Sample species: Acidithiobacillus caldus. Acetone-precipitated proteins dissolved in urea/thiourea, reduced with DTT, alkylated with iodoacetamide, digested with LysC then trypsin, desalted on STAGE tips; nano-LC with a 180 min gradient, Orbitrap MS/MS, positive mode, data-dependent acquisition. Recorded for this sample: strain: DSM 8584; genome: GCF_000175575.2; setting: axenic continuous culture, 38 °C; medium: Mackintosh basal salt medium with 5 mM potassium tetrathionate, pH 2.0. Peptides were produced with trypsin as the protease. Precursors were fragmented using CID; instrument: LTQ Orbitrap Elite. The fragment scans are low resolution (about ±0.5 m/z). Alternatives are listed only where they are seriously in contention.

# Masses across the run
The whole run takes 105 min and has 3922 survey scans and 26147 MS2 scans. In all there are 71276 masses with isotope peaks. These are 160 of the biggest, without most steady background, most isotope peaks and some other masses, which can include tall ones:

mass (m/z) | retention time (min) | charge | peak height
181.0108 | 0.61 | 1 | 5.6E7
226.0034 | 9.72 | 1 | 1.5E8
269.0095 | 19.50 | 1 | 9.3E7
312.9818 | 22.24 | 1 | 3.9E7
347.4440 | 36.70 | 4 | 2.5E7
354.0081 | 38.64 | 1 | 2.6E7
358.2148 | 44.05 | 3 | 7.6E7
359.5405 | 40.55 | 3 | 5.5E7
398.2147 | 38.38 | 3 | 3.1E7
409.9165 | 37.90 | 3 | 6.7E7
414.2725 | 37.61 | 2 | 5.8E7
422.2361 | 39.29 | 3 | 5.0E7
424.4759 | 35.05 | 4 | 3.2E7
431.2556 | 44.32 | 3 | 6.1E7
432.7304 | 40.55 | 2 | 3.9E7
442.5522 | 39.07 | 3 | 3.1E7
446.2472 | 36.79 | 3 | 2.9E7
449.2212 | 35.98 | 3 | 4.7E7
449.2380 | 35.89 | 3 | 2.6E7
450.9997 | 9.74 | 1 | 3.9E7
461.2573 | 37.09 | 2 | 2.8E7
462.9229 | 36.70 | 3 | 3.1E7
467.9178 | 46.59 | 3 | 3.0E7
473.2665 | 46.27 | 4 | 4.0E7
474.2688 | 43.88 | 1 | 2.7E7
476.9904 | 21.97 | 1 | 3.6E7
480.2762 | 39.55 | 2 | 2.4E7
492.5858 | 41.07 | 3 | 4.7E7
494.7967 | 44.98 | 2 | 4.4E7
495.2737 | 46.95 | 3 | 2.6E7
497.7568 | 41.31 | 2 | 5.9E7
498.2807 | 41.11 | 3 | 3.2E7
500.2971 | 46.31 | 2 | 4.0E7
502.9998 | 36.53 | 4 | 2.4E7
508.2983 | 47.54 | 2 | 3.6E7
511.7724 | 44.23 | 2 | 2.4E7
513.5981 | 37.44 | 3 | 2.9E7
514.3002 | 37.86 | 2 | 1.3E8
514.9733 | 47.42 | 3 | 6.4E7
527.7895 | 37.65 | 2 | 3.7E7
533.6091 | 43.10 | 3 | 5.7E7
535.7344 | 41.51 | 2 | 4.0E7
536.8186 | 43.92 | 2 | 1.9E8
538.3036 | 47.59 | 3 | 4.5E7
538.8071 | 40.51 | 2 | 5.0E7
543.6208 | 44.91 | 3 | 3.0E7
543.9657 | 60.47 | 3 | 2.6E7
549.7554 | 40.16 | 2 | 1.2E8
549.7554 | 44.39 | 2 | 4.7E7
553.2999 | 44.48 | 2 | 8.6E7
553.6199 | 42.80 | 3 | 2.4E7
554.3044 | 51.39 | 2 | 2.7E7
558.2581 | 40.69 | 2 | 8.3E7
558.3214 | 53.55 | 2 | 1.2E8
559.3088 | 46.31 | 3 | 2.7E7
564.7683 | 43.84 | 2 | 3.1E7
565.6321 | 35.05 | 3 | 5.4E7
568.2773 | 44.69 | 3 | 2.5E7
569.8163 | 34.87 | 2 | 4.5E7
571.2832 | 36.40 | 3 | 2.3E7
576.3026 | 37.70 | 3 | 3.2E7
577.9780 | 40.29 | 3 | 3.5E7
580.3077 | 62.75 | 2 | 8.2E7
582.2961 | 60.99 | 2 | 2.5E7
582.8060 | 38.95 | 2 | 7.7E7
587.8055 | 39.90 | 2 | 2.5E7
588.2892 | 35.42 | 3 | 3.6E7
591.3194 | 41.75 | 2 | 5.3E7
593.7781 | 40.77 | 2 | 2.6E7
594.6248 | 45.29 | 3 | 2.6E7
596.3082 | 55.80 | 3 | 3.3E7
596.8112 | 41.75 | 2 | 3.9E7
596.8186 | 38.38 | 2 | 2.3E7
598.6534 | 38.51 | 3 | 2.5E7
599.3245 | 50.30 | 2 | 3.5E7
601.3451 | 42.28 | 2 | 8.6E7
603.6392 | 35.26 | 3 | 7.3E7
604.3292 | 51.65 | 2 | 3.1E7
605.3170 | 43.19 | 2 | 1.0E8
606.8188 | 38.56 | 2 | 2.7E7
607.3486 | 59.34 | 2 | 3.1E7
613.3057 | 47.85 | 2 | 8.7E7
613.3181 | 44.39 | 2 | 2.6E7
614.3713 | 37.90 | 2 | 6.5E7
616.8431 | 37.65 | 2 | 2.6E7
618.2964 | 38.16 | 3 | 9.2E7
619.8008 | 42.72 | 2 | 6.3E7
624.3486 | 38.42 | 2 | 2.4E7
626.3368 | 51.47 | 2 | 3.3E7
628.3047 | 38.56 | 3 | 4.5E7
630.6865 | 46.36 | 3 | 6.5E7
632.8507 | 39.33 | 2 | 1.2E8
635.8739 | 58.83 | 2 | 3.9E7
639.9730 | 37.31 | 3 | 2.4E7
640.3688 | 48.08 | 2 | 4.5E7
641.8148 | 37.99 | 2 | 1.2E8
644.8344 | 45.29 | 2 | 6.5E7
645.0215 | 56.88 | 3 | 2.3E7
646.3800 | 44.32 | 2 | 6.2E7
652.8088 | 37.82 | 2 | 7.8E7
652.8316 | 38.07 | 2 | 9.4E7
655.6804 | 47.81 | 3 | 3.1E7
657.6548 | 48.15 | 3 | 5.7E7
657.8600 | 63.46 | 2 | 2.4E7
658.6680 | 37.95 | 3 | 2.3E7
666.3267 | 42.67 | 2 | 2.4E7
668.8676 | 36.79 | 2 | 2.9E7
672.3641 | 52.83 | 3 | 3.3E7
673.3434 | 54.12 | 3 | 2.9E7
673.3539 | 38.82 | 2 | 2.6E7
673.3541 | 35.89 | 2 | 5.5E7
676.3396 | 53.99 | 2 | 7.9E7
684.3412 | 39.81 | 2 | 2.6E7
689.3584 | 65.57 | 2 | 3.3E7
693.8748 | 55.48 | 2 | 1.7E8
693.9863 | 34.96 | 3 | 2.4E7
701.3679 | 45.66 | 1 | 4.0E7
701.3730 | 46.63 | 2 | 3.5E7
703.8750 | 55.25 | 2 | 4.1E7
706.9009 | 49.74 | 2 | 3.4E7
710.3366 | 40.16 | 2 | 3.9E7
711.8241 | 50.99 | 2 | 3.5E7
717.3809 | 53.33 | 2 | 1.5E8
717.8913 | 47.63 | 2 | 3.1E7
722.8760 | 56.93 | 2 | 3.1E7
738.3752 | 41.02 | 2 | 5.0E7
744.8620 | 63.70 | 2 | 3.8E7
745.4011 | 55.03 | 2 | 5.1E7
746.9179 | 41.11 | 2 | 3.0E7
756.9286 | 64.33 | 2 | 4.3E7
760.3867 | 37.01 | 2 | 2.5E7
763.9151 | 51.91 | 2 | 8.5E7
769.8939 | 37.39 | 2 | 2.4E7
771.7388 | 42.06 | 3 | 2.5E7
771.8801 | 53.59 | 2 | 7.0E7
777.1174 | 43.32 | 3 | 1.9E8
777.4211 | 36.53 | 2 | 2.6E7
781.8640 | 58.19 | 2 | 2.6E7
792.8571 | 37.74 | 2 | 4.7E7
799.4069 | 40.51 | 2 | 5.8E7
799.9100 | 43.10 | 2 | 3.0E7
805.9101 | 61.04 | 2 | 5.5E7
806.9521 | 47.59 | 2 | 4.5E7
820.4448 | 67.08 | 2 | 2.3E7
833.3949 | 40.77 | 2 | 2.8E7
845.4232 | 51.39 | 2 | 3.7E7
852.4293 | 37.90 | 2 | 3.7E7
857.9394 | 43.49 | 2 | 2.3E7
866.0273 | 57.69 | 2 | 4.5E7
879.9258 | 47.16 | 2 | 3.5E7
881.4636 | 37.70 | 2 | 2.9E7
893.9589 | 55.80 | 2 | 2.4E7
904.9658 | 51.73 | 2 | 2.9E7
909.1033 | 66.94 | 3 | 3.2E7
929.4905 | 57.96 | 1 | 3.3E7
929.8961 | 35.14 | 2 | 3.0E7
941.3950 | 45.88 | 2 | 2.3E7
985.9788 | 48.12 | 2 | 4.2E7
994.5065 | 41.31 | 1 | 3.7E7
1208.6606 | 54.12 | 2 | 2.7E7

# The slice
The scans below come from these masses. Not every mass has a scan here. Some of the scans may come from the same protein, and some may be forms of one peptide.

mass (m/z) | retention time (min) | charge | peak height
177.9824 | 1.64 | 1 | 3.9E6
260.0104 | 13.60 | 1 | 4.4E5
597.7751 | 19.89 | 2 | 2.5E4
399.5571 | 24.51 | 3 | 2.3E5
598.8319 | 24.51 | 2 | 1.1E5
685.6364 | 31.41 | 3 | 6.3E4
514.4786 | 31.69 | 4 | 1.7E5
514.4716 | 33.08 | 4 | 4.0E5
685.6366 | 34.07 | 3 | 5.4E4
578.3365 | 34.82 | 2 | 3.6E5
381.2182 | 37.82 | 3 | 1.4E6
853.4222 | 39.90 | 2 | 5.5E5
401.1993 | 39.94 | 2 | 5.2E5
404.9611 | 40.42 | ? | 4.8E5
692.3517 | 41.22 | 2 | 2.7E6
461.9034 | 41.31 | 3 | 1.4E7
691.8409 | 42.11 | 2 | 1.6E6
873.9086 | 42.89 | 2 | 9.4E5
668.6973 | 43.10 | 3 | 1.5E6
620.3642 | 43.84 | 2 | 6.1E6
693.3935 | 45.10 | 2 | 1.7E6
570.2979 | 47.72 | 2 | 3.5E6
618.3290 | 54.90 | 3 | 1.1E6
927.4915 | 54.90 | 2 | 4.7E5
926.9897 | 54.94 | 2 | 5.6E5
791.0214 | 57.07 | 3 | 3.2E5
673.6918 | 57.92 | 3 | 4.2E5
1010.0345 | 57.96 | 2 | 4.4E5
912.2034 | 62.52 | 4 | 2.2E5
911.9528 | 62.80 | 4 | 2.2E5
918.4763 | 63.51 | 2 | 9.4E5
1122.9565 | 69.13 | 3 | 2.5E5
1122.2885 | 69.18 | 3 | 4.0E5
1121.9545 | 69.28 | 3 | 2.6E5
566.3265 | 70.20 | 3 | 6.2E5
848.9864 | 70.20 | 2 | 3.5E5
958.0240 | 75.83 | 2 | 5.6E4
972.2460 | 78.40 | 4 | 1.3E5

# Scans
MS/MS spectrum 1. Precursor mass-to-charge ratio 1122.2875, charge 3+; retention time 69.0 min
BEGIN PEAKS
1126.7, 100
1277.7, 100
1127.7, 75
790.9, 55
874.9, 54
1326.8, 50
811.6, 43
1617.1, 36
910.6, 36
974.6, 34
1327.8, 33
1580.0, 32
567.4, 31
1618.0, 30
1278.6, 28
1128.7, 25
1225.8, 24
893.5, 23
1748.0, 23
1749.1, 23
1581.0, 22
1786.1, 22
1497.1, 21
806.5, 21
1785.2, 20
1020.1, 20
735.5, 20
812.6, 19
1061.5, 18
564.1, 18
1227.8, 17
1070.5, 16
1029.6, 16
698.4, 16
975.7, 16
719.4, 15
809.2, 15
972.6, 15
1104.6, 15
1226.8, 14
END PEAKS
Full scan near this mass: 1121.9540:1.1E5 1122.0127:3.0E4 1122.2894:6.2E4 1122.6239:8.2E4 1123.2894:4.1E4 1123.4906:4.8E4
Proposed peptide: no confident match

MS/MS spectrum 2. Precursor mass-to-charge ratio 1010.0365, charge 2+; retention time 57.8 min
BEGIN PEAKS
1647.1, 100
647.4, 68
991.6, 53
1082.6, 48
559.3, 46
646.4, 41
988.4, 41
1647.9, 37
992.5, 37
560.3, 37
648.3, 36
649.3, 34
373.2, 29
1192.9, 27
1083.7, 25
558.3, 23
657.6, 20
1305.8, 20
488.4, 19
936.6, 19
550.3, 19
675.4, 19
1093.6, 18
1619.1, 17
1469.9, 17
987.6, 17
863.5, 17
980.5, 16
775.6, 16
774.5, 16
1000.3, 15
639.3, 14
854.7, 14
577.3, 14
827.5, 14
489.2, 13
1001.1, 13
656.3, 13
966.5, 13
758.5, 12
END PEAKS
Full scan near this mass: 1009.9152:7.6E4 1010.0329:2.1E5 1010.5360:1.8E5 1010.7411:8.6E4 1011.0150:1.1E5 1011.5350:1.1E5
Proposed peptide: YRDDLGPYLVLNQVPEK [99%]
Source protein: Outer membrane protein assembly factor BamC (BAE27_00715, A0A1E7YVW8)
Assigned peaks: 373.2: y(3), 550.3: b(4), 646.4: b(5)-NH3, 774.5: b(13)++, 827.5: y(7), 980.5: b(8), 1093.6: b(9), 1192.9: b(10), 1305.8: b(11), 1469.9: y(13), 1647.1: b(14), 1647.9: b(14) isotope

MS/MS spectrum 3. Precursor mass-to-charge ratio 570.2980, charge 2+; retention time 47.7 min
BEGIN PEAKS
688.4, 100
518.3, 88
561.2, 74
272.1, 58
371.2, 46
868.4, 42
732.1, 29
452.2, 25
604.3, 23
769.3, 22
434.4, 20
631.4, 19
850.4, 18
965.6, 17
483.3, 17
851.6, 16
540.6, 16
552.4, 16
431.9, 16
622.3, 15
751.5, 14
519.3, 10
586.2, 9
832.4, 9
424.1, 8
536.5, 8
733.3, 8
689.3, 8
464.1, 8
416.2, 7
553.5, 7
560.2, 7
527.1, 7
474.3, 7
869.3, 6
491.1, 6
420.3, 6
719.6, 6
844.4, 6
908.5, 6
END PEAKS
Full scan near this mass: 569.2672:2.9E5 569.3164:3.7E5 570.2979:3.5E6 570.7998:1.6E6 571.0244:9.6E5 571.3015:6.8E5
Proposed peptide: SSGGYGLFVPR [99%]
Source protein: Outer membrane protein assembly factor BamC (BAE27_00715, A0A1E7YVW8)
Assigned peaks: 272.1: y(2), 371.2: y(3), 452.2: b(5), 483.3: y(9)++, 491.1: b(6)-H2O, 518.3: y(4), 519.3: y(4) isotope, 561.2: precursor-H2O++, 604.3: b(7)-H2O, 622.3: b(7), 631.4: y(5), 688.4: y(6), 689.3: y(6) isotope, 769.3: b(8), 850.4: b(9)-H2O, 868.4: b(9), 869.3: b(9) isotope, 908.5: y(8), 965.6: y(9)

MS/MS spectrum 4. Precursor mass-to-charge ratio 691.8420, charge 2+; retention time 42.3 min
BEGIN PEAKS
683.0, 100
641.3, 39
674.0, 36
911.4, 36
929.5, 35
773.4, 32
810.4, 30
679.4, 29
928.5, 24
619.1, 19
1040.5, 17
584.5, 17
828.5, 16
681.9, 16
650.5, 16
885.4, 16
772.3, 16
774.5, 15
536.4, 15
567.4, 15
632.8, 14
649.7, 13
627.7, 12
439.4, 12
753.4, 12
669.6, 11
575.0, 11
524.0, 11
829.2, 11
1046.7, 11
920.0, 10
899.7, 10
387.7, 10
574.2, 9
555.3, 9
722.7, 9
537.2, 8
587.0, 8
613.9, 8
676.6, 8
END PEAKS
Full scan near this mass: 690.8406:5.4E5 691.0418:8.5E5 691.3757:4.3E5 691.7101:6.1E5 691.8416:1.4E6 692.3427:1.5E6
Proposed peptide: AGTLETGWQYTR [99%]
Source protein: Outer membrane protein assembly factor BamC (BAE27_00715, A0A1E7YVW8)
Assigned peaks: 555.3: b(6)-H2O, 567.4: y(4), 683.0: precursor-H2O++, 753.4: y(5), 810.4: y(6), 911.4: y(7), 1040.5: y(8)

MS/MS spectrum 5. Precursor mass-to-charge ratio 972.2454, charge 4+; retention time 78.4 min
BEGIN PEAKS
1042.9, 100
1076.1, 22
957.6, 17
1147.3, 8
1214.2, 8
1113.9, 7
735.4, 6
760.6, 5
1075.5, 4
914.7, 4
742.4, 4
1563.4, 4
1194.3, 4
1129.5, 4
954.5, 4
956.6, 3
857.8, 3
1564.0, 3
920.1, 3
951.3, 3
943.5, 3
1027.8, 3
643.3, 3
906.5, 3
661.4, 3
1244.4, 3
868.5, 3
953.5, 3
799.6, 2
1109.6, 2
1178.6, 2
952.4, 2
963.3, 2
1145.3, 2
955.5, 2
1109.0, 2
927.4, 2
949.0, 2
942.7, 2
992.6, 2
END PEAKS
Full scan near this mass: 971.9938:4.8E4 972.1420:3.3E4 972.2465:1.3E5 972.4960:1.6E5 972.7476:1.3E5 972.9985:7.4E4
Proposed peptide: FVAETLVPALDELQAAYAAAQQ(deam)DPEFRGELHSELR [15%]; FVAETLVPALDELQAAYAAAQ(deam)QDPEFRGELHSELR [15%]; FVAETLVPALDELQ(deam)AAYAAAQQDPEFRGELHSELR [5%]; none of these [65%]
Source protein: Tryptophan synthase beta chain (trpB, A0A1E7YR47), if the peptide is right
Assigned peaks (top candidate): 661.4: b(6), 760.6: b(7), 1042.9: y(28)+++, 1076.1: y(29)+++, 1109.6: y(19)++, 1145.3: y(20)++, 1564.0: y(28)++

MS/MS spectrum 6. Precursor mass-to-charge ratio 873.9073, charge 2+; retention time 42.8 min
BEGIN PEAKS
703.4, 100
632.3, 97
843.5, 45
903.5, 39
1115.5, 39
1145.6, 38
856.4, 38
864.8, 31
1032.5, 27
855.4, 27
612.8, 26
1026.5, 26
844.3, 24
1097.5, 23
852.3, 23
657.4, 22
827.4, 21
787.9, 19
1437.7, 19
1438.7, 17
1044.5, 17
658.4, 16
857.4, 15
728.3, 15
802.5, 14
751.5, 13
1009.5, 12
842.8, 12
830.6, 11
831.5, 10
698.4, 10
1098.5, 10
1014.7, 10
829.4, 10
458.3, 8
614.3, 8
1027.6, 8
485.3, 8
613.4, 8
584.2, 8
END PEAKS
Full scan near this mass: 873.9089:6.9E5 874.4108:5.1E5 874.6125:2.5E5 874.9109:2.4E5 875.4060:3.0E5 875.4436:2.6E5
Proposed peptide: DNEGSVLETVAPSDEGK [90%]
Source protein: Outer membrane protein assembly factor BamC (BAE27_00715, A0A1E7YVW8)
Assigned peaks: 485.3: b(5)-H2O, 584.2: b(6)-H2O, 614.3: y(6)-H2O, 632.3: y(6), 657.4: y(13)-H2O++, 698.4: b(7)-NH3, 703.4: y(7), 802.5: y(8), 827.4: b(8)-NH3, 864.8: precursor-H2O++, 903.5: y(9), 1026.5: b(10)-H2O, 1027.6: b(10)-H2O isotope, 1032.5: y(10), 1044.5: b(10), 1097.5: b(11)-H2O, 1115.5: b(11), 1145.6: y(11)

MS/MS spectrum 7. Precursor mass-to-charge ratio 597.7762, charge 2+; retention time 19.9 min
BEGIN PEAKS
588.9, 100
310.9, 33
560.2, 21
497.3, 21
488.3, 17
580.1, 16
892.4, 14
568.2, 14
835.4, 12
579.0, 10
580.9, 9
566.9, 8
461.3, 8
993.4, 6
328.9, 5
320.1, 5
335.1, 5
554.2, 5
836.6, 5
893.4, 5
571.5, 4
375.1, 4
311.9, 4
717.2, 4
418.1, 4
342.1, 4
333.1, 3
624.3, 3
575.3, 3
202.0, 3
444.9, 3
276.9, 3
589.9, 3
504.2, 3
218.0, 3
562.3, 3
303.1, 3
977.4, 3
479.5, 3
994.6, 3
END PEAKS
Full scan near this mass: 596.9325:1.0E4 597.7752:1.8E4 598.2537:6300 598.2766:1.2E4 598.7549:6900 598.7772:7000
Proposed peptide: SNTGPNYQDAK [99%]
Source protein: Outer membrane protein assembly factor BamC (BAE27_00715, A0A1E7YVW8)
Assigned peaks: 202.0: b(2), 218.0: y(2), 303.1: b(3), 333.1: y(3), 342.1: b(4)-H2O, 461.3: y(4), 488.3: y(9)-H2O++, 497.3: y(9)++, 588.9: precursor-H2O++, 624.3: y(5), 717.2: b(7)-NH3, 835.4: y(7), 836.6: y(7) isotope, 892.4: y(8), 893.4: y(8) isotope, 977.4: b(9), 993.4: y(9), 994.6: y(9) isotope

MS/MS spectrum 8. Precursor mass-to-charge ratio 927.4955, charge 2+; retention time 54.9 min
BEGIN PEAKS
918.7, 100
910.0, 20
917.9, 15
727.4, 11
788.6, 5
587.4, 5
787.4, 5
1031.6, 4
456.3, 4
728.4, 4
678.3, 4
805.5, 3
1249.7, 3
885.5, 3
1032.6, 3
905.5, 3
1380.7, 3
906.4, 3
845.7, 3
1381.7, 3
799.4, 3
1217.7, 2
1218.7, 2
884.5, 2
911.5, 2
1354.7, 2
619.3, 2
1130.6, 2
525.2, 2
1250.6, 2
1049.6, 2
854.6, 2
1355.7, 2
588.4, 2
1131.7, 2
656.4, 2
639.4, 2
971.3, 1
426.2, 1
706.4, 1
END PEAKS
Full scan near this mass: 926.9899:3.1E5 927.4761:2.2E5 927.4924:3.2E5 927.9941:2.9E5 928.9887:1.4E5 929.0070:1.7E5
Proposed peptide: QQLEHSVIMAEMPVIK via the M+1 peak [98%]
Source protein: Outer membrane protein assembly factor BamC (BAE27_00715, A0A1E7YVW8)
Assigned peaks: 456.3: y(4), 587.4: y(5), 588.4: y(5) isotope, 619.3: b(5)-NH3, 706.4: b(6)-NH3, 787.4: y(7), 805.5: b(7)-NH3, 917.9: precursor-H2O++, 1031.6: y(9), 1032.6: y(9) isotope, 1049.6: b(9)-NH3, 1217.7: y(11), 1218.7: y(11) isotope, 1249.7: b(11)-NH3, 1250.6: b(11)-NH3 isotope, 1354.7: y(12), 1355.7: y(12) isotope, 1380.7: b(12)-NH3, 1381.7: b(12)-NH3 isotope

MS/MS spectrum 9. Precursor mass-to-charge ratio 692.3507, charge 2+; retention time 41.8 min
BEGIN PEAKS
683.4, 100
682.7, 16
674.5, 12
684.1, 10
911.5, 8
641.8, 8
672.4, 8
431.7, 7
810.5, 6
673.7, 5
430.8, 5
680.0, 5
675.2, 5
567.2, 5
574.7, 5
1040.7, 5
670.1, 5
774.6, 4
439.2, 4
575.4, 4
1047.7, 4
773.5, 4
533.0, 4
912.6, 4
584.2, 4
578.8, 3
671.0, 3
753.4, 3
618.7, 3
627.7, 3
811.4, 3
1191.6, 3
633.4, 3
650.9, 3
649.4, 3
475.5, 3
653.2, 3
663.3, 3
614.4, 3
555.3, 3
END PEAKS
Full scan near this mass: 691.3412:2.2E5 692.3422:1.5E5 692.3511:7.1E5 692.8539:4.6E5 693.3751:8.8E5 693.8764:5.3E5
Proposed peptide: AGTLETGWQYTR via the M+1 peak [90%]
Source protein: Outer membrane protein assembly factor BamC (BAE27_00715, A0A1E7YVW8)
Assigned peaks: 439.2: y(3), 555.3: b(6)-H2O, 567.2: y(4), 682.7: precursor-H2O++, 753.4: y(5), 810.5: y(6), 811.4: y(6) isotope, 911.5: y(7), 912.6: y(7) isotope, 1191.6: b(11)-NH3

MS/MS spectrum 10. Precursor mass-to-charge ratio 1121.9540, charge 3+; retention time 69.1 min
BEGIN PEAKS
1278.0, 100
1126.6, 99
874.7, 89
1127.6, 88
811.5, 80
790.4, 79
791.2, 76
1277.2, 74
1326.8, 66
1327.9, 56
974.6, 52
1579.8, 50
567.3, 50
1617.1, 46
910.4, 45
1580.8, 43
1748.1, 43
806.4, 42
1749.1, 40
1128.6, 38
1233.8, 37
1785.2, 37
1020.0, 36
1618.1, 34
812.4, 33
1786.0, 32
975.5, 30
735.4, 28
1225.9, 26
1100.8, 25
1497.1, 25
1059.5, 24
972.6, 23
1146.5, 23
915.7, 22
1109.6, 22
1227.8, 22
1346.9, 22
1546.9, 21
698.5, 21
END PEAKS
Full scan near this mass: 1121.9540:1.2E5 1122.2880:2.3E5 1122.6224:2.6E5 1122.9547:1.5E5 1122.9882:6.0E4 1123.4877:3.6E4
Proposed peptide: LMKPLEVPPDLLAQAPAPGVTVPGGPVSASEVAR [90%]
Source protein: Outer membrane protein assembly factor BamC (BAE27_00715, A0A1E7YVW8)
Assigned peaks: 790.4: y(17)++, 811.5: b(7), 812.4: b(7) isotope, 874.7: y(19)++, 910.4: y(20)++, 915.7: y(9), 972.6: y(10), 1020.0: b(20)++, 1109.6: y(12)-NH3, 1126.6: y(12), 1127.6: y(12) isotope, 1233.8: b(11), 1277.2: y(27)++, 1326.8: y(14), 1327.9: y(14) isotope, 1346.9: b(12), 1579.8: y(17), 1580.8: y(17) isotope, 1617.1: b(15), 1618.1: b(15) isotope, 1748.1: y(19), 1749.1: y(19) isotope, 1785.2: b(17)

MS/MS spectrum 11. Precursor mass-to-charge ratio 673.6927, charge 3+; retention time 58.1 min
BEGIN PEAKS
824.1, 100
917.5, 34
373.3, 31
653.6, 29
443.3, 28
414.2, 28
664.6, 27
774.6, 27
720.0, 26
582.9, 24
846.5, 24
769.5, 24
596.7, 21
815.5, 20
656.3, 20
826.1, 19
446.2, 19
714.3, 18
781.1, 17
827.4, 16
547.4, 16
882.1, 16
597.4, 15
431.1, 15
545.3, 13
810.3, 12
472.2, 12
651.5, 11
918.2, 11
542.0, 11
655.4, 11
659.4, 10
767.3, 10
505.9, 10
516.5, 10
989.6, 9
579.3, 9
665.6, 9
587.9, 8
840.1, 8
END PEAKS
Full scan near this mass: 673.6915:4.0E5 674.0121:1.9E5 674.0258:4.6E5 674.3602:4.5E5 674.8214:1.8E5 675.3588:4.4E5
Same neutral mass as scan 2, at another charge and at about the same time. Recurring here: that scan's b(13)++, y(3) and y(7).
Proposed peptide: YRDDLGPYLVLNQVPEK [90%]
Source protein: Outer membrane protein assembly factor BamC (BAE27_00715, A0A1E7YVW8)
Assigned peaks: 373.3: y(3), 414.2: y(7)++, 472.2: y(4), 547.4: b(9)++, 587.9: b(10)-H2O++, 596.7: b(10)++, 653.6: b(11)++, 714.3: y(6), 774.6: b(13)++, 824.1: b(14)++, 827.4: y(7)

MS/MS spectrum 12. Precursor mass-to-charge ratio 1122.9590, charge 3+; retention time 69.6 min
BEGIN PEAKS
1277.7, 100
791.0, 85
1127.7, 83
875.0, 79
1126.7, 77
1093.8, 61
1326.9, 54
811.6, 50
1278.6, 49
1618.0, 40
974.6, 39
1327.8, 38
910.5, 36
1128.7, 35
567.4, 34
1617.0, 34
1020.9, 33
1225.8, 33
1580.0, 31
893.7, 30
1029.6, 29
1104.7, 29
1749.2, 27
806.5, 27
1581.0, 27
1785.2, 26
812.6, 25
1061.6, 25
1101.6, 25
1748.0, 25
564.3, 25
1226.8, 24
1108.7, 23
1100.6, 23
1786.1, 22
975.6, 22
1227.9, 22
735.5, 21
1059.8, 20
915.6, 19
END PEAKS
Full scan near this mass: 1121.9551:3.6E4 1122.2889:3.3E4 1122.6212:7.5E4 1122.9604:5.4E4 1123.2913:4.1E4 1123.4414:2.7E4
Proposed peptide: LMKPLEVPPDLLAQAPAPGVTVPGGPVSASEVAR via the M+3 peak [50%]; LMKPLEVPPDLLAQ(deam)APAPGVTVPGGPVSASEVAR via the M+2 peak [10%]; none of these [40%]
Source protein: Outer membrane protein assembly factor BamC (BAE27_00715, A0A1E7YVW8), if the peptide is right
Assigned peaks (top candidate): 811.6: b(7), 812.6: b(7) isotope, 915.6: y(9), 1029.6: y(11), 1108.7: y(12)-H2O, 1126.7: y(12), 1225.8: y(13), 1226.8: y(13) isotope, 1326.9: y(14) or y(28)++, 1580.0: y(17), 1581.0: y(17) isotope, 1617.0: b(15), 1748.0: y(19), 1749.2: y(19) isotope, 1785.2: b(17), 1786.1: b(17) isotope

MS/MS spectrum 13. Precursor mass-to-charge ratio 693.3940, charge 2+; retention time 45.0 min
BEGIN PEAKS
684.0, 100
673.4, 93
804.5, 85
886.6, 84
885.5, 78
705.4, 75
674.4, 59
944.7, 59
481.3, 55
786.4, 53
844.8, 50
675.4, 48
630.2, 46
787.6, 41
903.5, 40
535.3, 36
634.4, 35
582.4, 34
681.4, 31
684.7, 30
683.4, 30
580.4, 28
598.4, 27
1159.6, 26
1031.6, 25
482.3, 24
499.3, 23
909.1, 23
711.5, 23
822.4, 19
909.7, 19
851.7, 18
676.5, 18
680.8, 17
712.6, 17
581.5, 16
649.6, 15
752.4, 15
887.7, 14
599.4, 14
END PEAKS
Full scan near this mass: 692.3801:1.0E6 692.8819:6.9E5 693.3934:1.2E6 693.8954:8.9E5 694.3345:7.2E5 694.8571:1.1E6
Proposed peptide: LLGAQVVAVDSGTR [99%]
Source protein: Tryptophan synthase beta chain (trpB, A0A1E7YR47)
Assigned peaks: 535.3: y(5), 580.4: y(12)++, 582.4: b(6), 634.4: y(6), 681.4: b(7), 684.7: precursor-H2O++, 705.4: y(7), 752.4: b(8), 804.5: y(8), 851.7: b(9), 903.5: y(9), 1031.6: y(10), 1159.6: y(12)

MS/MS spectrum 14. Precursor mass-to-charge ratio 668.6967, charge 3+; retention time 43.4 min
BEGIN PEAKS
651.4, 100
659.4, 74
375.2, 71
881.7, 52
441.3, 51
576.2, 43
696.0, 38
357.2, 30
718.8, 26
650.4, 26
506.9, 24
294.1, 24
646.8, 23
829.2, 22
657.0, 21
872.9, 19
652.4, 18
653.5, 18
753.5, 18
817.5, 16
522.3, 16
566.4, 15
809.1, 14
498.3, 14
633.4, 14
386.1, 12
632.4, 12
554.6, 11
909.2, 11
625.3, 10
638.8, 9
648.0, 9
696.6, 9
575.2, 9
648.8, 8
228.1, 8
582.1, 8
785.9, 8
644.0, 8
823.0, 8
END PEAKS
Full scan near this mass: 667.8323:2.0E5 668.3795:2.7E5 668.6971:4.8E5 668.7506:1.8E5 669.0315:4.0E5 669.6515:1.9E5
Proposed peptide: no peptide assigned

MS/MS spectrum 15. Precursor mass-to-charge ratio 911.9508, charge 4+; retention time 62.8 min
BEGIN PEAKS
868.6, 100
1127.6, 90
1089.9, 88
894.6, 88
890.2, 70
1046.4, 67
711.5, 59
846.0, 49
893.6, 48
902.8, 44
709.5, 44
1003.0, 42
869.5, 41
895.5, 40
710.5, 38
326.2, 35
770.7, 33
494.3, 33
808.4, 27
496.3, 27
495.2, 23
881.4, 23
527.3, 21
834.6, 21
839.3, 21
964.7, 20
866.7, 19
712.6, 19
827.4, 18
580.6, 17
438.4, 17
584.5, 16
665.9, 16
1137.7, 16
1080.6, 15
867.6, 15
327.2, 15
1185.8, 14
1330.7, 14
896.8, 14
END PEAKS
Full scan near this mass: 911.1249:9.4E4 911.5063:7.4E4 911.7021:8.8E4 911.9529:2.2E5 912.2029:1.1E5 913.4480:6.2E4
Proposed peptide: TYLMEDGN(deam)GQILPTHSISAGLDYPGVGPEHAYLK [50%]; TYLMEDGNGQILPTHSISAGLDYPGVGPEHAYLK via the M+1 peak [10%]; TYLMEDGNGQ(deam)ILPTHSISAGLDYPGVGPEHAYLK [10%]; none of these [30%]
Source protein: Tryptophan synthase beta chain (trpB, A0A1E7YR47), if the peptide is right
Assigned peaks (top candidate): 494.3: y(4), 584.5: y(11)++, 665.9: y(12)++, 770.7: y(22)+++, 808.4: y(23)+++ or y(15)++, 839.3: y(7)-H2O, 846.0: y(24)+++, 1046.4: y(30)+++, 1089.9: y(31)+++, 1127.6: y(32)+++, 1330.7: y(12)

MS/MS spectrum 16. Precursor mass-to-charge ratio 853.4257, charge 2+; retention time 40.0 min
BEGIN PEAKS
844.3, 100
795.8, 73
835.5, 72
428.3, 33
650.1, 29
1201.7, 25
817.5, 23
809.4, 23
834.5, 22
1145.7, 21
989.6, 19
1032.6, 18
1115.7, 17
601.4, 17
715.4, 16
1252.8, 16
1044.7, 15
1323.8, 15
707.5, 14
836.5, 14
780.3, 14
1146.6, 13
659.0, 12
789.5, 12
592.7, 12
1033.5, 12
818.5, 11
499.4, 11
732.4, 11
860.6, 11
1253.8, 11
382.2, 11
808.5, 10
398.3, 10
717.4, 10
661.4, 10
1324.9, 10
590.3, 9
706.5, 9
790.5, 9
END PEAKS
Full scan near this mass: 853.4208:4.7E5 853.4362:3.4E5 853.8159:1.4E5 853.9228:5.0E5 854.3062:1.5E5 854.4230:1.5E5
Proposed peptide: YLNNPDGDTINWRK [90%]
Source protein: Outer membrane protein assembly factor BamC (BAE27_00715, A0A1E7YVW8)
Assigned peaks: 601.4: y(10)++, 715.4: y(12)++, 717.4: b(6), 817.5: y(6), 818.5: y(6) isotope, 844.3: precursor-H2O++, 989.6: y(8), 1201.7: y(10)

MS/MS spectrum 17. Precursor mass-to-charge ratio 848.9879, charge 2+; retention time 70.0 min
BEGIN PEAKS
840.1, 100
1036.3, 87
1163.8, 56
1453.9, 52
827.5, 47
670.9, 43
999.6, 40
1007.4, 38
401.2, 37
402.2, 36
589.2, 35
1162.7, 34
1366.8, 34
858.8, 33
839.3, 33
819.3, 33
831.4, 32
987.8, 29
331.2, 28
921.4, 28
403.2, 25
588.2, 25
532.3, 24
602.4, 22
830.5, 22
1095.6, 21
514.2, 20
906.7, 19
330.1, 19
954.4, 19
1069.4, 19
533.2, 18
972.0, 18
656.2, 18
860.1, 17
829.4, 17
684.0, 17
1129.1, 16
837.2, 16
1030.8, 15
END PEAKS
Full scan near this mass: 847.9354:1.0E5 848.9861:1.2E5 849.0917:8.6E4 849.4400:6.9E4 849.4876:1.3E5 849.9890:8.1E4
Proposed peptide: AAVDILDRLQSALSPK [90%]
Source protein: Outer membrane protein assembly factor BamC (BAE27_00715, A0A1E7YVW8)
Assigned peaks: 331.2: y(3), 602.4: y(6), 670.9: y(12)++, 684.0: b(13)++, 840.1: precursor-H2O++, 999.6: y(9), 1095.6: b(10), 1366.8: b(13), 1453.9: b(14)

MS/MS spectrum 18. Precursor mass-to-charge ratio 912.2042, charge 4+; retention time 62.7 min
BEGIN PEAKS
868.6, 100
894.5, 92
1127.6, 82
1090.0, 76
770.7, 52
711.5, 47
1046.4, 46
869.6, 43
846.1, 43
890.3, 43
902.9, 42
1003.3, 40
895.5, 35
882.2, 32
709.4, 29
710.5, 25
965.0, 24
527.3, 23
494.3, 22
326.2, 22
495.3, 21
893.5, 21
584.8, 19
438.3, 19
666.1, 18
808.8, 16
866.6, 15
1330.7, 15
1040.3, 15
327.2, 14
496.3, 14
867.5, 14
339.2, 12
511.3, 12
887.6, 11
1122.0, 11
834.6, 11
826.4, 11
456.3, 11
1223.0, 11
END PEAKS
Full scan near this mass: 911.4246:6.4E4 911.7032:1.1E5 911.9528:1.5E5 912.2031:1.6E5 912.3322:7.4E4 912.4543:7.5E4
Proposed peptide: TYLMEDGNGQILPTHSISAGLDYPGVGPEHAYLK via the M+2 peak [60%]; TYLMEDGN(deam)GQILPTHSISAGLDYPGVGPEHAYLK via the M+1 peak [10%]; none of these [30%]
Source protein: Tryptophan synthase beta chain (trpB, A0A1E7YR47), if the peptide is right
Assigned peaks (top candidate): 494.3: y(4), 666.1: y(12)++, 770.7: y(22)+++, 846.1: y(24)+++, 887.6: y(17)++, 1003.3: y(29)+++, 1090.0: y(31)+++, 1127.6: y(32)+++, 1330.7: y(12)

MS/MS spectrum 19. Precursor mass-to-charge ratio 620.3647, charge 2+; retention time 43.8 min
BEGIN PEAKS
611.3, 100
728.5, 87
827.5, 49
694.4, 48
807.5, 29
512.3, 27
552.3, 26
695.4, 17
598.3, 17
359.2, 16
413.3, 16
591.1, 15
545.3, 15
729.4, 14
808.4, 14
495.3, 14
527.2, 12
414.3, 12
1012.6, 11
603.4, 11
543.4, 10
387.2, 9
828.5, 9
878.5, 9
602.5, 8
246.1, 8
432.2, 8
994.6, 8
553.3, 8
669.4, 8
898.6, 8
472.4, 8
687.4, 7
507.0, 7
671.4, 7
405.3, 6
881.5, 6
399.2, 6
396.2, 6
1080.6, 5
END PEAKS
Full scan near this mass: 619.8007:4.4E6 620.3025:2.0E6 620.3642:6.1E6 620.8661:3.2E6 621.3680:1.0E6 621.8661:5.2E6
Proposed peptide: INNAVGQALLAR [99%]
Source protein: Tryptophan synthase beta chain (trpB, A0A1E7YR47)
Assigned peaks: 246.1: y(2), 359.2: y(3), 396.2: b(4)-NH3, 413.3: b(4), 472.4: y(4), 495.3: b(5)-NH3, 507.0: y(10)++, 512.3: b(5), 543.4: y(5), 552.3: b(6)-NH3, 553.3: b(6)-NH3 isotope, 611.3: precursor-H2O++, 669.4: a(7), 671.4: y(6), 728.5: y(7), 729.4: y(7) isotope, 827.5: y(8), 828.5: y(8) isotope, 898.6: y(9), 994.6: b(10), 1012.6: y(10)

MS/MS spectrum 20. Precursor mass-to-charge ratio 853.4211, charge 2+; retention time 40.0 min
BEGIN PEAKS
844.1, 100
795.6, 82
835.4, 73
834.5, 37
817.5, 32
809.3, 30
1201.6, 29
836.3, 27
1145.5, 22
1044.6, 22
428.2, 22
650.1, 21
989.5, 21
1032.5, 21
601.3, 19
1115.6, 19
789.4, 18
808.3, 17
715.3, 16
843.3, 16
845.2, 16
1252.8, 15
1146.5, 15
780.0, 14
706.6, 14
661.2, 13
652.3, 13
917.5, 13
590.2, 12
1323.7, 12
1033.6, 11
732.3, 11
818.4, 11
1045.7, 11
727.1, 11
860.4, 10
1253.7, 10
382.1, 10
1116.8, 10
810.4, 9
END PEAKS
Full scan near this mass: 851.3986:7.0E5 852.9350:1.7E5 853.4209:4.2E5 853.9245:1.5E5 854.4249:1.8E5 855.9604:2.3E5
Same precursor as scan 16 and at about the same time. Shared peaks include that scan's y(6), y(8), y(10), y(10)++ and y(12)++.
Proposed peptide: YLNNPDGDTINWRK [90%]
Source protein: Outer membrane protein assembly factor BamC (BAE27_00715, A0A1E7YVW8)
Assigned peaks: 601.3: y(10)++, 715.3: y(12)++, 817.5: y(6), 818.4: y(6) isotope, 844.1: precursor-H2O++, 989.5: y(8), 1201.6: y(10)

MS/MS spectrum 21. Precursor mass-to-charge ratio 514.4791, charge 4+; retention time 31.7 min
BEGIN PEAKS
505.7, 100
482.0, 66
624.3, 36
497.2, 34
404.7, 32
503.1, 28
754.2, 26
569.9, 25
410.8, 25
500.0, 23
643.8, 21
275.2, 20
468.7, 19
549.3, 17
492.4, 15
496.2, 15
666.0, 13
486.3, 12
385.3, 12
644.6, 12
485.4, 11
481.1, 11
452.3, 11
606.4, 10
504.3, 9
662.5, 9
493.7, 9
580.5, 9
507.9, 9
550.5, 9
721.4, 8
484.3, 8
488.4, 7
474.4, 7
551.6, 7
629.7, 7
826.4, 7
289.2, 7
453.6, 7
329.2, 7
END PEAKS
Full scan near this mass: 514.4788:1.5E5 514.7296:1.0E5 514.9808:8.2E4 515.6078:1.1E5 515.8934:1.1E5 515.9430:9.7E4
Proposed peptide: ANYHQPDEHGHYGPYGGR [99%]
Source protein: Tryptophan synthase beta chain (trpB, A0A1E7YR47)
Assigned peaks: 275.2: y(5)++, 289.2: y(3), 385.3: y(7)++, 410.8: y(11)+++, 452.3: y(4), 486.3: b(4), 503.1: b(13)+++, 549.3: y(5), 569.9: y(15)+++, 606.4: y(6), 624.3: y(16)+++, 643.8: b(11)++, 721.4: y(13)++, 754.2: b(13)++, 826.4: b(7)

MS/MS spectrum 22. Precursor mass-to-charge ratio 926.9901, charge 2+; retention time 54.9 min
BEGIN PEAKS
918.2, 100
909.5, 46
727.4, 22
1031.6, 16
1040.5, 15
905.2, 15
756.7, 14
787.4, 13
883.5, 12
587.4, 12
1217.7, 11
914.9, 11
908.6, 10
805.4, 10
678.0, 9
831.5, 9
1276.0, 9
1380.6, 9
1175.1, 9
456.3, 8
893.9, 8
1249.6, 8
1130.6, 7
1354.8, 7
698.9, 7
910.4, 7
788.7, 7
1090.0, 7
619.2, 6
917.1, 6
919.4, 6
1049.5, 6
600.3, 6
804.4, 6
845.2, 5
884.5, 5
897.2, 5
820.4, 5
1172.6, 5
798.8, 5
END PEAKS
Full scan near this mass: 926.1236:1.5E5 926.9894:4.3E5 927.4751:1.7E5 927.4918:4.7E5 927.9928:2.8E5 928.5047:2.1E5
Proposed peptide: QQLEHSVIMAEMPVIK [99%]
Source protein: Outer membrane protein assembly factor BamC (BAE27_00715, A0A1E7YVW8)
Assigned peaks: 456.3: y(4), 587.4: y(5), 600.3: y(11)-H2O++, 619.2: b(5)-NH3, 678.0: y(12)++, 787.4: y(7), 804.4: b(7)-H2O, 805.4: b(7)-NH3, 918.2: precursor-H2O++, 1031.6: y(9), 1049.5: b(9)-NH3, 1130.6: y(10), 1217.7: y(11), 1249.6: b(11)-NH3, 1354.8: y(12), 1380.6: b(12)-NH3

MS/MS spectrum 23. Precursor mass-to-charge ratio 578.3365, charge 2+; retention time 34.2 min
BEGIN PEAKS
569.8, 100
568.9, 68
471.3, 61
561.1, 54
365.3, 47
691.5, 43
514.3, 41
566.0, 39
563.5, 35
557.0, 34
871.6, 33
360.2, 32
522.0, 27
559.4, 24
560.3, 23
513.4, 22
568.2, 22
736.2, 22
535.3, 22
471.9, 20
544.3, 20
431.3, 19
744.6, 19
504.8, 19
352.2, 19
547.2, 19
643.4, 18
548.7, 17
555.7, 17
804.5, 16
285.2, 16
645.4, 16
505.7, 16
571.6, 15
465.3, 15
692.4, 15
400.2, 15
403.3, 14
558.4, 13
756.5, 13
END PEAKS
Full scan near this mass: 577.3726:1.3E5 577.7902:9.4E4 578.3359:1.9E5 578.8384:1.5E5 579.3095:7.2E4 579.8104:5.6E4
Proposed peptide: ITHIFSGPRK [99%]
Source protein: Outer membrane protein assembly factor BamC (BAE27_00715, A0A1E7YVW8)
Assigned peaks: 285.2: y(2)-H2O, 352.2: b(3), 400.2: y(3), 465.3: b(4), 471.3: y(8)++, 522.0: y(9)++, 544.3: y(5), 569.8: precursor-H2O++, 691.5: y(6), 692.4: y(6) isotope, 756.5: b(7), 804.5: y(7)

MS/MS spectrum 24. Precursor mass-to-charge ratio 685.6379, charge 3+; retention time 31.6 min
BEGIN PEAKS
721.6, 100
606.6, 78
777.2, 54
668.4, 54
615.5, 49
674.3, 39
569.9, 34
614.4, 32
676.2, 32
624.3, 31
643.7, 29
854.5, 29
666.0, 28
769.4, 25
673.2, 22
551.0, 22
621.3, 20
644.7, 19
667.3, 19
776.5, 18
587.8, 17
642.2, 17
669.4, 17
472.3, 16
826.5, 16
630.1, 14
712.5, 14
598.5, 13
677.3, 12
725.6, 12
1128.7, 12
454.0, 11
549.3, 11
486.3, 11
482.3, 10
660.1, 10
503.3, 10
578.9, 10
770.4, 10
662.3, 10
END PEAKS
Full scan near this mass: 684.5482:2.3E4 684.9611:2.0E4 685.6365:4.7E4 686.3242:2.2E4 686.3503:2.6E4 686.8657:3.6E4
The same neutral mass as scan 21, in a different charge state and at about the same time. Recurring here: scan 21's b(4), b(7), b(13)+++, y(5), y(6), y(13)++, y(15)+++ and y(16)+++.
Proposed peptide: ANYHQPDEHGHYGPYGGR [99%]
Source protein: Tryptophan synthase beta chain (trpB, A0A1E7YR47)
Assigned peaks: 454.0: y(8)++, 482.3: y(9)++, 486.3: b(4), 503.3: b(13)+++, 549.3: y(5), 551.0: y(10)++, 569.9: y(15)+++, 606.6: y(6), 614.4: b(5), 615.5: y(11)++, 624.3: y(16)+++, 662.3: y(17)+++, 673.2: y(12)++, 721.6: y(13)++, 725.6: b(12)++, 769.4: y(7), 770.4: y(7) isotope, 826.5: b(7)

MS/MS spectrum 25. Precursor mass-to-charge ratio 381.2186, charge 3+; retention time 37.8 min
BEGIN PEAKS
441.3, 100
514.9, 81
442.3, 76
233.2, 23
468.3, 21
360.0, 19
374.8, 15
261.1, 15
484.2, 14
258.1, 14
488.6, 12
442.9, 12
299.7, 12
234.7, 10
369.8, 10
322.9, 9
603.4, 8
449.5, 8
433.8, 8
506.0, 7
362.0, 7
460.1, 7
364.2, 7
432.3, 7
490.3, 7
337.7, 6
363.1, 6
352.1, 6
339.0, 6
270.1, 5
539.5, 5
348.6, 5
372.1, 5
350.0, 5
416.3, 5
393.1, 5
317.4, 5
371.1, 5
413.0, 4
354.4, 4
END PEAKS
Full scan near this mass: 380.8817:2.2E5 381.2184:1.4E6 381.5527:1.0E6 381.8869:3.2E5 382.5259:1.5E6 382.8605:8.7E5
Proposed peptide: IFGTALAPSHK [99%]
Source protein: Outer membrane protein assembly factor BamC (BAE27_00715, A0A1E7YVW8)
Assigned peaks: 233.2: a(2), 234.7: y(4)++, 261.1: b(2), 371.1: y(3), 413.0: y(8)++, 441.3: y(9)++, 468.3: y(4), 490.3: b(5), 514.9: y(10)++, 539.5: y(5), 603.4: b(6)

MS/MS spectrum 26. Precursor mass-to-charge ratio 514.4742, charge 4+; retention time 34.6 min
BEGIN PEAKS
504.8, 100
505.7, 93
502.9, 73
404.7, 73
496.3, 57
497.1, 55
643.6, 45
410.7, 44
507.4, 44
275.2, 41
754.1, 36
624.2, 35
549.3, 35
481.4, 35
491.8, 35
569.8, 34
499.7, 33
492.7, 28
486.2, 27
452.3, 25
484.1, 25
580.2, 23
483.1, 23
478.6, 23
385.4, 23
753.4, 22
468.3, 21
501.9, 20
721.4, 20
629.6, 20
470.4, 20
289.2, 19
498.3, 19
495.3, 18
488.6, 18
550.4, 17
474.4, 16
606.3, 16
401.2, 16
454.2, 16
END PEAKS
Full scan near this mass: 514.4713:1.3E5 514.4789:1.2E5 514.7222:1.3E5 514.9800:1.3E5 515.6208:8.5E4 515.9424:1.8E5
Same precursor as scan 21, but 3 min later. Recurring here: that scan's y(4), y(5), y(6), y(7)++, y(11)+++, y(13)++, y(15)+++ and y(16)+++.
Proposed peptide: ANYHQPDEHGHYGPYGGR [90%]
Source protein: Tryptophan synthase beta chain (trpB, A0A1E7YR47)
Assigned peaks: 289.2: y(3), 385.4: y(7)++, 410.7: y(11)+++, 452.3: y(4), 481.4: y(13)+++, 484.1: b(12)+++, 486.2: b(4), 549.3: y(5), 569.8: y(15)+++, 606.3: y(6), 624.2: y(16)+++, 643.6: b(11)++, 721.4: y(13)++, 754.1: b(13)++

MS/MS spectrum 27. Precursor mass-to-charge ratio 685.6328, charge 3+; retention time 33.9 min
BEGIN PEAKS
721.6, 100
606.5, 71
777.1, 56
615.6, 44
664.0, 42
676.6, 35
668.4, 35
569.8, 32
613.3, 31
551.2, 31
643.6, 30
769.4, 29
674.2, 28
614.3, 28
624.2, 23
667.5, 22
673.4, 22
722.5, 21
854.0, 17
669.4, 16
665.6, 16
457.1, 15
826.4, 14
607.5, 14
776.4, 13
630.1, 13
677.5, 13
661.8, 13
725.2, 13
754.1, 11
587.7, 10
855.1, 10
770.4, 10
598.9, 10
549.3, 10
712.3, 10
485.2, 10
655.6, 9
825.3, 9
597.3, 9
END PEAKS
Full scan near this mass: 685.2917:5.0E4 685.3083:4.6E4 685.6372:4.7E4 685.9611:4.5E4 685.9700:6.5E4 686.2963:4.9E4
Same neutral mass as scan 26, in a different charge state. Recurring here: scan 26's b(13)++, y(5), y(6), y(13)++ and y(15)+++.
Proposed peptide: ANYHQPDEHGHYGPYGGR [90%]
Source protein: Tryptophan synthase beta chain (trpB, A0A1E7YR47)
Assigned peaks: 549.3: y(5), 551.2: y(10)++, 569.8: y(15)+++, 606.5: y(6), 607.5: y(6) isotope, 615.6: y(11)++, 721.6: y(13)++, 725.2: b(12)++, 754.1: b(13)++, 769.4: y(7), 770.4: y(7) isotope, 826.4: b(7), 854.0: y(15)++

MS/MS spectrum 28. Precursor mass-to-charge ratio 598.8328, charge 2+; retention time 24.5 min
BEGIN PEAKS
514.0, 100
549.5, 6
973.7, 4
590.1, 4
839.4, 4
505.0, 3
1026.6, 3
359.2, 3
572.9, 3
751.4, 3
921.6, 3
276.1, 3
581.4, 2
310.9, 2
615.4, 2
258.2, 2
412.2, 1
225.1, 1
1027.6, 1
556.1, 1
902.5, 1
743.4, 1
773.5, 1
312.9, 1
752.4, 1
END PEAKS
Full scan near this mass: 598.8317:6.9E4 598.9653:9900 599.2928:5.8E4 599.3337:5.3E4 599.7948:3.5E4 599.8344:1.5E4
Proposed peptide: VAPGEKPIEEK [99%]
Source protein: Outer membrane protein assembly factor BamC (BAE27_00715, A0A1E7YVW8)
Assigned peaks: 258.2: y(2)-H2O, 276.1: y(2), 505.0: y(9)-H2O++, 514.0: y(9)++, 549.5: y(10)++, 590.1: precursor-H2O++, 615.4: y(5), 921.6: b(9), 1026.6: y(9), 1027.6: y(9) isotope

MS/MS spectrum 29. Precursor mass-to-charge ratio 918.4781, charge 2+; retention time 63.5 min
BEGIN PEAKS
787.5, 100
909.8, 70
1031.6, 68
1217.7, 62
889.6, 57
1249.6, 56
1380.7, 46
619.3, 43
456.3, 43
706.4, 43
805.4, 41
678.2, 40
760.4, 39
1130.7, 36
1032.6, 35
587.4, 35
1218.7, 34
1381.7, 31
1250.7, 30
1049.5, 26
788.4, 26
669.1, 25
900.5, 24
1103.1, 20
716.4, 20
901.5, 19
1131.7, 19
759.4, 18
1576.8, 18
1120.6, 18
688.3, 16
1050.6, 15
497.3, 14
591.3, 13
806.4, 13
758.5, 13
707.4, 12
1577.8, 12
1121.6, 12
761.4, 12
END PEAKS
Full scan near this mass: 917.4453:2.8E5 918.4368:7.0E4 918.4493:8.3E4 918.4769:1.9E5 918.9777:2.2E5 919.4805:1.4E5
Relative to scan 22, this peptide measures about 17.02 Da lighter. Recurring here: scan 22's y(4), y(5), y(7), y(9), y(10), y(11) and y(12)++.
Proposed peptide: (pyro)-QQLEHSVIMAEMPVIK [99%]
Source protein: Outer membrane protein assembly factor BamC (BAE27_00715, A0A1E7YVW8)
Assigned peaks: 456.3: y(4), 587.4: y(5), 591.3: a(5), 619.3: b(5), 669.1: y(12)-H2O++, 678.2: y(12)++, 688.3: b(6)-H2O, 706.4: b(6), 707.4: b(6) isotope, 716.4: y(6), 787.5: y(7), 805.4: b(7), 806.4: b(7) isotope, 900.5: b(8)-H2O or y(8)-H2O, 909.8: precursor-H2O++, 1031.6: y(9), 1032.6: y(9) isotope, 1049.5: b(9), 1050.6: b(9) isotope, 1120.6: b(10), 1121.6: b(10) isotope, 1130.7: y(10), 1131.7: y(10) isotope, 1217.7: y(11), 1218.7: y(11) isotope, 1249.6: b(11), 1250.7: b(11) isotope, 1380.7: b(12), 1381.7: b(12) isotope, 1576.8: b(14), 1577.8: b(14) isotope

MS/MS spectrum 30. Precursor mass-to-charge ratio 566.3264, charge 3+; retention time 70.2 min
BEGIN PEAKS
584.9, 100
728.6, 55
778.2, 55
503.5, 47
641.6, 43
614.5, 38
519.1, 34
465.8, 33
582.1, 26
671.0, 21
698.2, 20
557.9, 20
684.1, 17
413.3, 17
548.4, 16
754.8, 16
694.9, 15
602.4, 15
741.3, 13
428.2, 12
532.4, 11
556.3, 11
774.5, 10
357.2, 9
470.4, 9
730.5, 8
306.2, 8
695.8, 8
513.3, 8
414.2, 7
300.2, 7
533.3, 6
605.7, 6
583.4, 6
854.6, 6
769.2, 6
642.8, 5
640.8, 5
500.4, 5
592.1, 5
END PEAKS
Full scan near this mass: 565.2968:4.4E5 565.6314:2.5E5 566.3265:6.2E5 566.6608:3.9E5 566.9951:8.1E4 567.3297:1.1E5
The same neutral mass as scan 17, at another charge and at about the same time. The peaks in common include scan 17's b(13)++, y(6) and y(12)++.
Proposed peptide: AAVDILDRLQSALSPK [99%]
Source protein: Outer membrane protein assembly factor BamC (BAE27_00715, A0A1E7YVW8)
Assigned peaks: 357.2: b(4), 413.3: y(8)-H2O++, 428.2: b(8)++, 470.4: b(5), 500.4: y(9)++, 519.1: y(14)+++, 548.4: b(10)++, 557.9: y(10)++, 583.4: b(6), 592.1: b(11)++, 602.4: y(6), 614.5: y(11)++, 671.0: y(12)++, 684.1: b(13)++, 698.2: b(7), 728.6: y(13)++, 730.5: y(7), 769.2: y(14)-H2O++, 778.2: y(14)++, 854.6: b(8)

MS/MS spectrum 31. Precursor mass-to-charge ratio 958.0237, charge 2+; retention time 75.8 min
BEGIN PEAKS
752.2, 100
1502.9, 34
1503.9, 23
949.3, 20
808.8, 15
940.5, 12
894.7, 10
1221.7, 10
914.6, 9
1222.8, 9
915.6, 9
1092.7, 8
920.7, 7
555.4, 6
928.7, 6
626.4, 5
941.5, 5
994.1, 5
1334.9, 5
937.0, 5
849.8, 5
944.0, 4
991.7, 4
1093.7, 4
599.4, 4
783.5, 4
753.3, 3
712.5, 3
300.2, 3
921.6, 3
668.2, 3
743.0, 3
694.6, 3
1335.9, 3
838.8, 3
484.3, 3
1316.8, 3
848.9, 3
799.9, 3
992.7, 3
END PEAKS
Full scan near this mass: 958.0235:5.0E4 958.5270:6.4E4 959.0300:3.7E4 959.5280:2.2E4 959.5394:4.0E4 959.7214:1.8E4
Proposed peptide: EGIIPALETAHALAYAFK [99%]
Source protein: Tryptophan synthase beta chain (trpB, A0A1E7YR47)
Assigned peaks: 300.2: b(3), 599.4: y(5), 668.2: y(12)++, 712.5: y(6), 752.2: y(14)++, 783.5: y(7), 808.8: y(15)++, 920.7: y(8), 921.6: y(8) isotope, 949.3: precursor-H2O++, 991.7: y(9), 992.7: y(9) isotope, 1092.7: y(10), 1093.7: y(10) isotope, 1221.7: y(11), 1222.8: y(11) isotope, 1334.9: y(12), 1335.9: y(12) isotope, 1502.9: y(14), 1503.9: y(14) isotope

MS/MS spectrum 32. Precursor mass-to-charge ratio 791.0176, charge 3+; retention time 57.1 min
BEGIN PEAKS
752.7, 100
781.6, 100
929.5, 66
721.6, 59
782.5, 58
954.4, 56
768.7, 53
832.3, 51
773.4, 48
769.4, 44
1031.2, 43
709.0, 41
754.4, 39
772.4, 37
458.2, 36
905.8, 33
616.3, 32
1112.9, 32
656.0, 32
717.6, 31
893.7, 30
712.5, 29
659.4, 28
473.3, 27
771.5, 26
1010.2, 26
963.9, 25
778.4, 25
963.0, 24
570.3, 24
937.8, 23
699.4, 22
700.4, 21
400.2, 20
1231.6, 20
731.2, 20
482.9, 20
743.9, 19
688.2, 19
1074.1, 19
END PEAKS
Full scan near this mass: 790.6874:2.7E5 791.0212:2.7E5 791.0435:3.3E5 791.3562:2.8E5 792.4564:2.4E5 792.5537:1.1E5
Proposed peptide: AGGGEAQ(deam)HSGGMVGNMFSQAWYK [50%]; AGGGEAQHSGGMVGNMFSQAWYK via the M+1 peak [20%]; none of these [30%]
Source protein: Outer membrane protein assembly factor BamC (BAE27_00715, A0A1E7YVW8), if the peptide is right
Assigned peaks (top candidate): 616.3: y(10)++, 721.6: b(16)++, 731.2: y(12)++, 778.4: b(9)-H2O, 832.3: y(15)++, 929.5: y(7), 1112.9: b(22)++, 1231.6: y(10)

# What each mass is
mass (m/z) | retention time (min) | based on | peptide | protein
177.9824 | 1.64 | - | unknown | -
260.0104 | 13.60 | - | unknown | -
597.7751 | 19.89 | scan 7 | SNTGPNYQDAK | Outer membrane protein assembly factor BamC (A0A1E7YVW8)
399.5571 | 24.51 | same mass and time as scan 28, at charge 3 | VAPGEKPIEEK | Outer membrane protein assembly factor BamC (A0A1E7YVW8)
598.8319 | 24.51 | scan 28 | VAPGEKPIEEK | Outer membrane protein assembly factor BamC (A0A1E7YVW8)
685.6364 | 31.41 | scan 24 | ANYHQPDEHGHYGPYGGR | trpB
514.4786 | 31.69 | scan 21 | ANYHQPDEHGHYGPYGGR | trpB
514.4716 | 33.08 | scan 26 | ANYHQPDEHGHYGPYGGR | trpB
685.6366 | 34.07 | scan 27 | ANYHQPDEHGHYGPYGGR | trpB
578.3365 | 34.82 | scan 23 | ITHIFSGPRK | Outer membrane protein assembly factor BamC (A0A1E7YVW8)
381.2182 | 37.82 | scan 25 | IFGTALAPSHK | Outer membrane protein assembly factor BamC (A0A1E7YVW8)
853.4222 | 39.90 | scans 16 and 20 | YLNNPDGDTINWRK | Outer membrane protein assembly factor BamC (A0A1E7YVW8)
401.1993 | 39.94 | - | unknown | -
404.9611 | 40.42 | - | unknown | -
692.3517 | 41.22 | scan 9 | AGTLETGWQYTR via the M+1 peak | Outer membrane protein assembly factor BamC (A0A1E7YVW8)
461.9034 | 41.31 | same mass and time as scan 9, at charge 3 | AGTLETGWQYTR via the M+1 peak | Outer membrane protein assembly factor BamC (A0A1E7YVW8)
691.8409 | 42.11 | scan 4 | AGTLETGWQYTR | Outer membrane protein assembly factor BamC (A0A1E7YVW8)
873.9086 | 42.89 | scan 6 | DNEGSVLETVAPSDEGK | Outer membrane protein assembly factor BamC (A0A1E7YVW8)
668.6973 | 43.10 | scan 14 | unknown | -
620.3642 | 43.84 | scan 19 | INNAVGQALLAR | trpB
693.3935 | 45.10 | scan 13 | LLGAQVVAVDSGTR | trpB
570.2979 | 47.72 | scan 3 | SSGGYGLFVPR | Outer membrane protein assembly factor BamC (A0A1E7YVW8)
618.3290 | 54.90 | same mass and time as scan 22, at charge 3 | QQLEHSVIMAEMPVIK | Outer membrane protein assembly factor BamC (A0A1E7YVW8)
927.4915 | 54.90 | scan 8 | QQLEHSVIMAEMPVIK via the M+1 peak | Outer membrane protein assembly factor BamC (A0A1E7YVW8)
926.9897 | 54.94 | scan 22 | QQLEHSVIMAEMPVIK | Outer membrane protein assembly factor BamC (A0A1E7YVW8)
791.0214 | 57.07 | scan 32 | AGGGEAQ(deam)HSGGMVGNMFSQAWYK (only a guess) | Outer membrane protein assembly factor BamC (A0A1E7YVW8), if the peptide is right
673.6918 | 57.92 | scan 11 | YRDDLGPYLVLNQVPEK | Outer membrane protein assembly factor BamC (A0A1E7YVW8)
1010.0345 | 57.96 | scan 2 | YRDDLGPYLVLNQVPEK | Outer membrane protein assembly factor BamC (A0A1E7YVW8)
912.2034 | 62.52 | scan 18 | TYLMEDGNGQILPTHSISAGLDYPGVGPEHAYLK via the M+2 peak (uncertain) | trpB, if the peptide is right
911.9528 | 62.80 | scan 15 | TYLMEDGN(deam)GQILPTHSISAGLDYPGVGPEHAYLK (uncertain) | trpB, if the peptide is right
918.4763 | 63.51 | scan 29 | (pyro)-QQLEHSVIMAEMPVIK | Outer membrane protein assembly factor BamC (A0A1E7YVW8)
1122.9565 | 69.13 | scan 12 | LMKPLEVPPDLLAQAPAPGVTVPGGPVSASEVAR via the M+3 peak (only a guess) | Outer membrane protein assembly factor BamC (A0A1E7YVW8), if the peptide is right
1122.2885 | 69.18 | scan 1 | unknown | -
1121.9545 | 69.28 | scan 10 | LMKPLEVPPDLLAQAPAPGVTVPGGPVSASEVAR | Outer membrane protein assembly factor BamC (A0A1E7YVW8)
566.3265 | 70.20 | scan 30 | AAVDILDRLQSALSPK | Outer membrane protein assembly factor BamC (A0A1E7YVW8)
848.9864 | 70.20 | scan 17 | AAVDILDRLQSALSPK | Outer membrane protein assembly factor BamC (A0A1E7YVW8)
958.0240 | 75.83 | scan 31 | EGIIPALETAHALAYAFK | trpB
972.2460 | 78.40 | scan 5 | FVAETLVPALDELQAAYAAAQQ(deam)DPEFRGELHSELR (only a guess) | trpB, if the peptide is right

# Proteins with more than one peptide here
- Scans 2, 3, 4, 6, 7, 8, 9, 10, 11, 16, 17, 20, 22, 23, 25, 28, 29 and 30: 12 peptides of Outer membrane protein assembly factor BamC (BAE27_00715, A0A1E7YVW8). These scans cover residues 30-74, 81-102, 151-162, 168-178, 202-215, 232-247, 251-267, 320-329, 344-360 and 365-380 of its 385 residues. Scans 12 and 32 may belong here too.
- Scans 13, 19, 21, 24, 26, 27 and 31: 4 peptides of Tryptophan synthase beta chain (trpB, A0A1E7YR47). These scans cover residues 2-19, 93-104, 156-169 and 348-365 of its 399 residues. Scans 5, 15 and 18 may belong here too.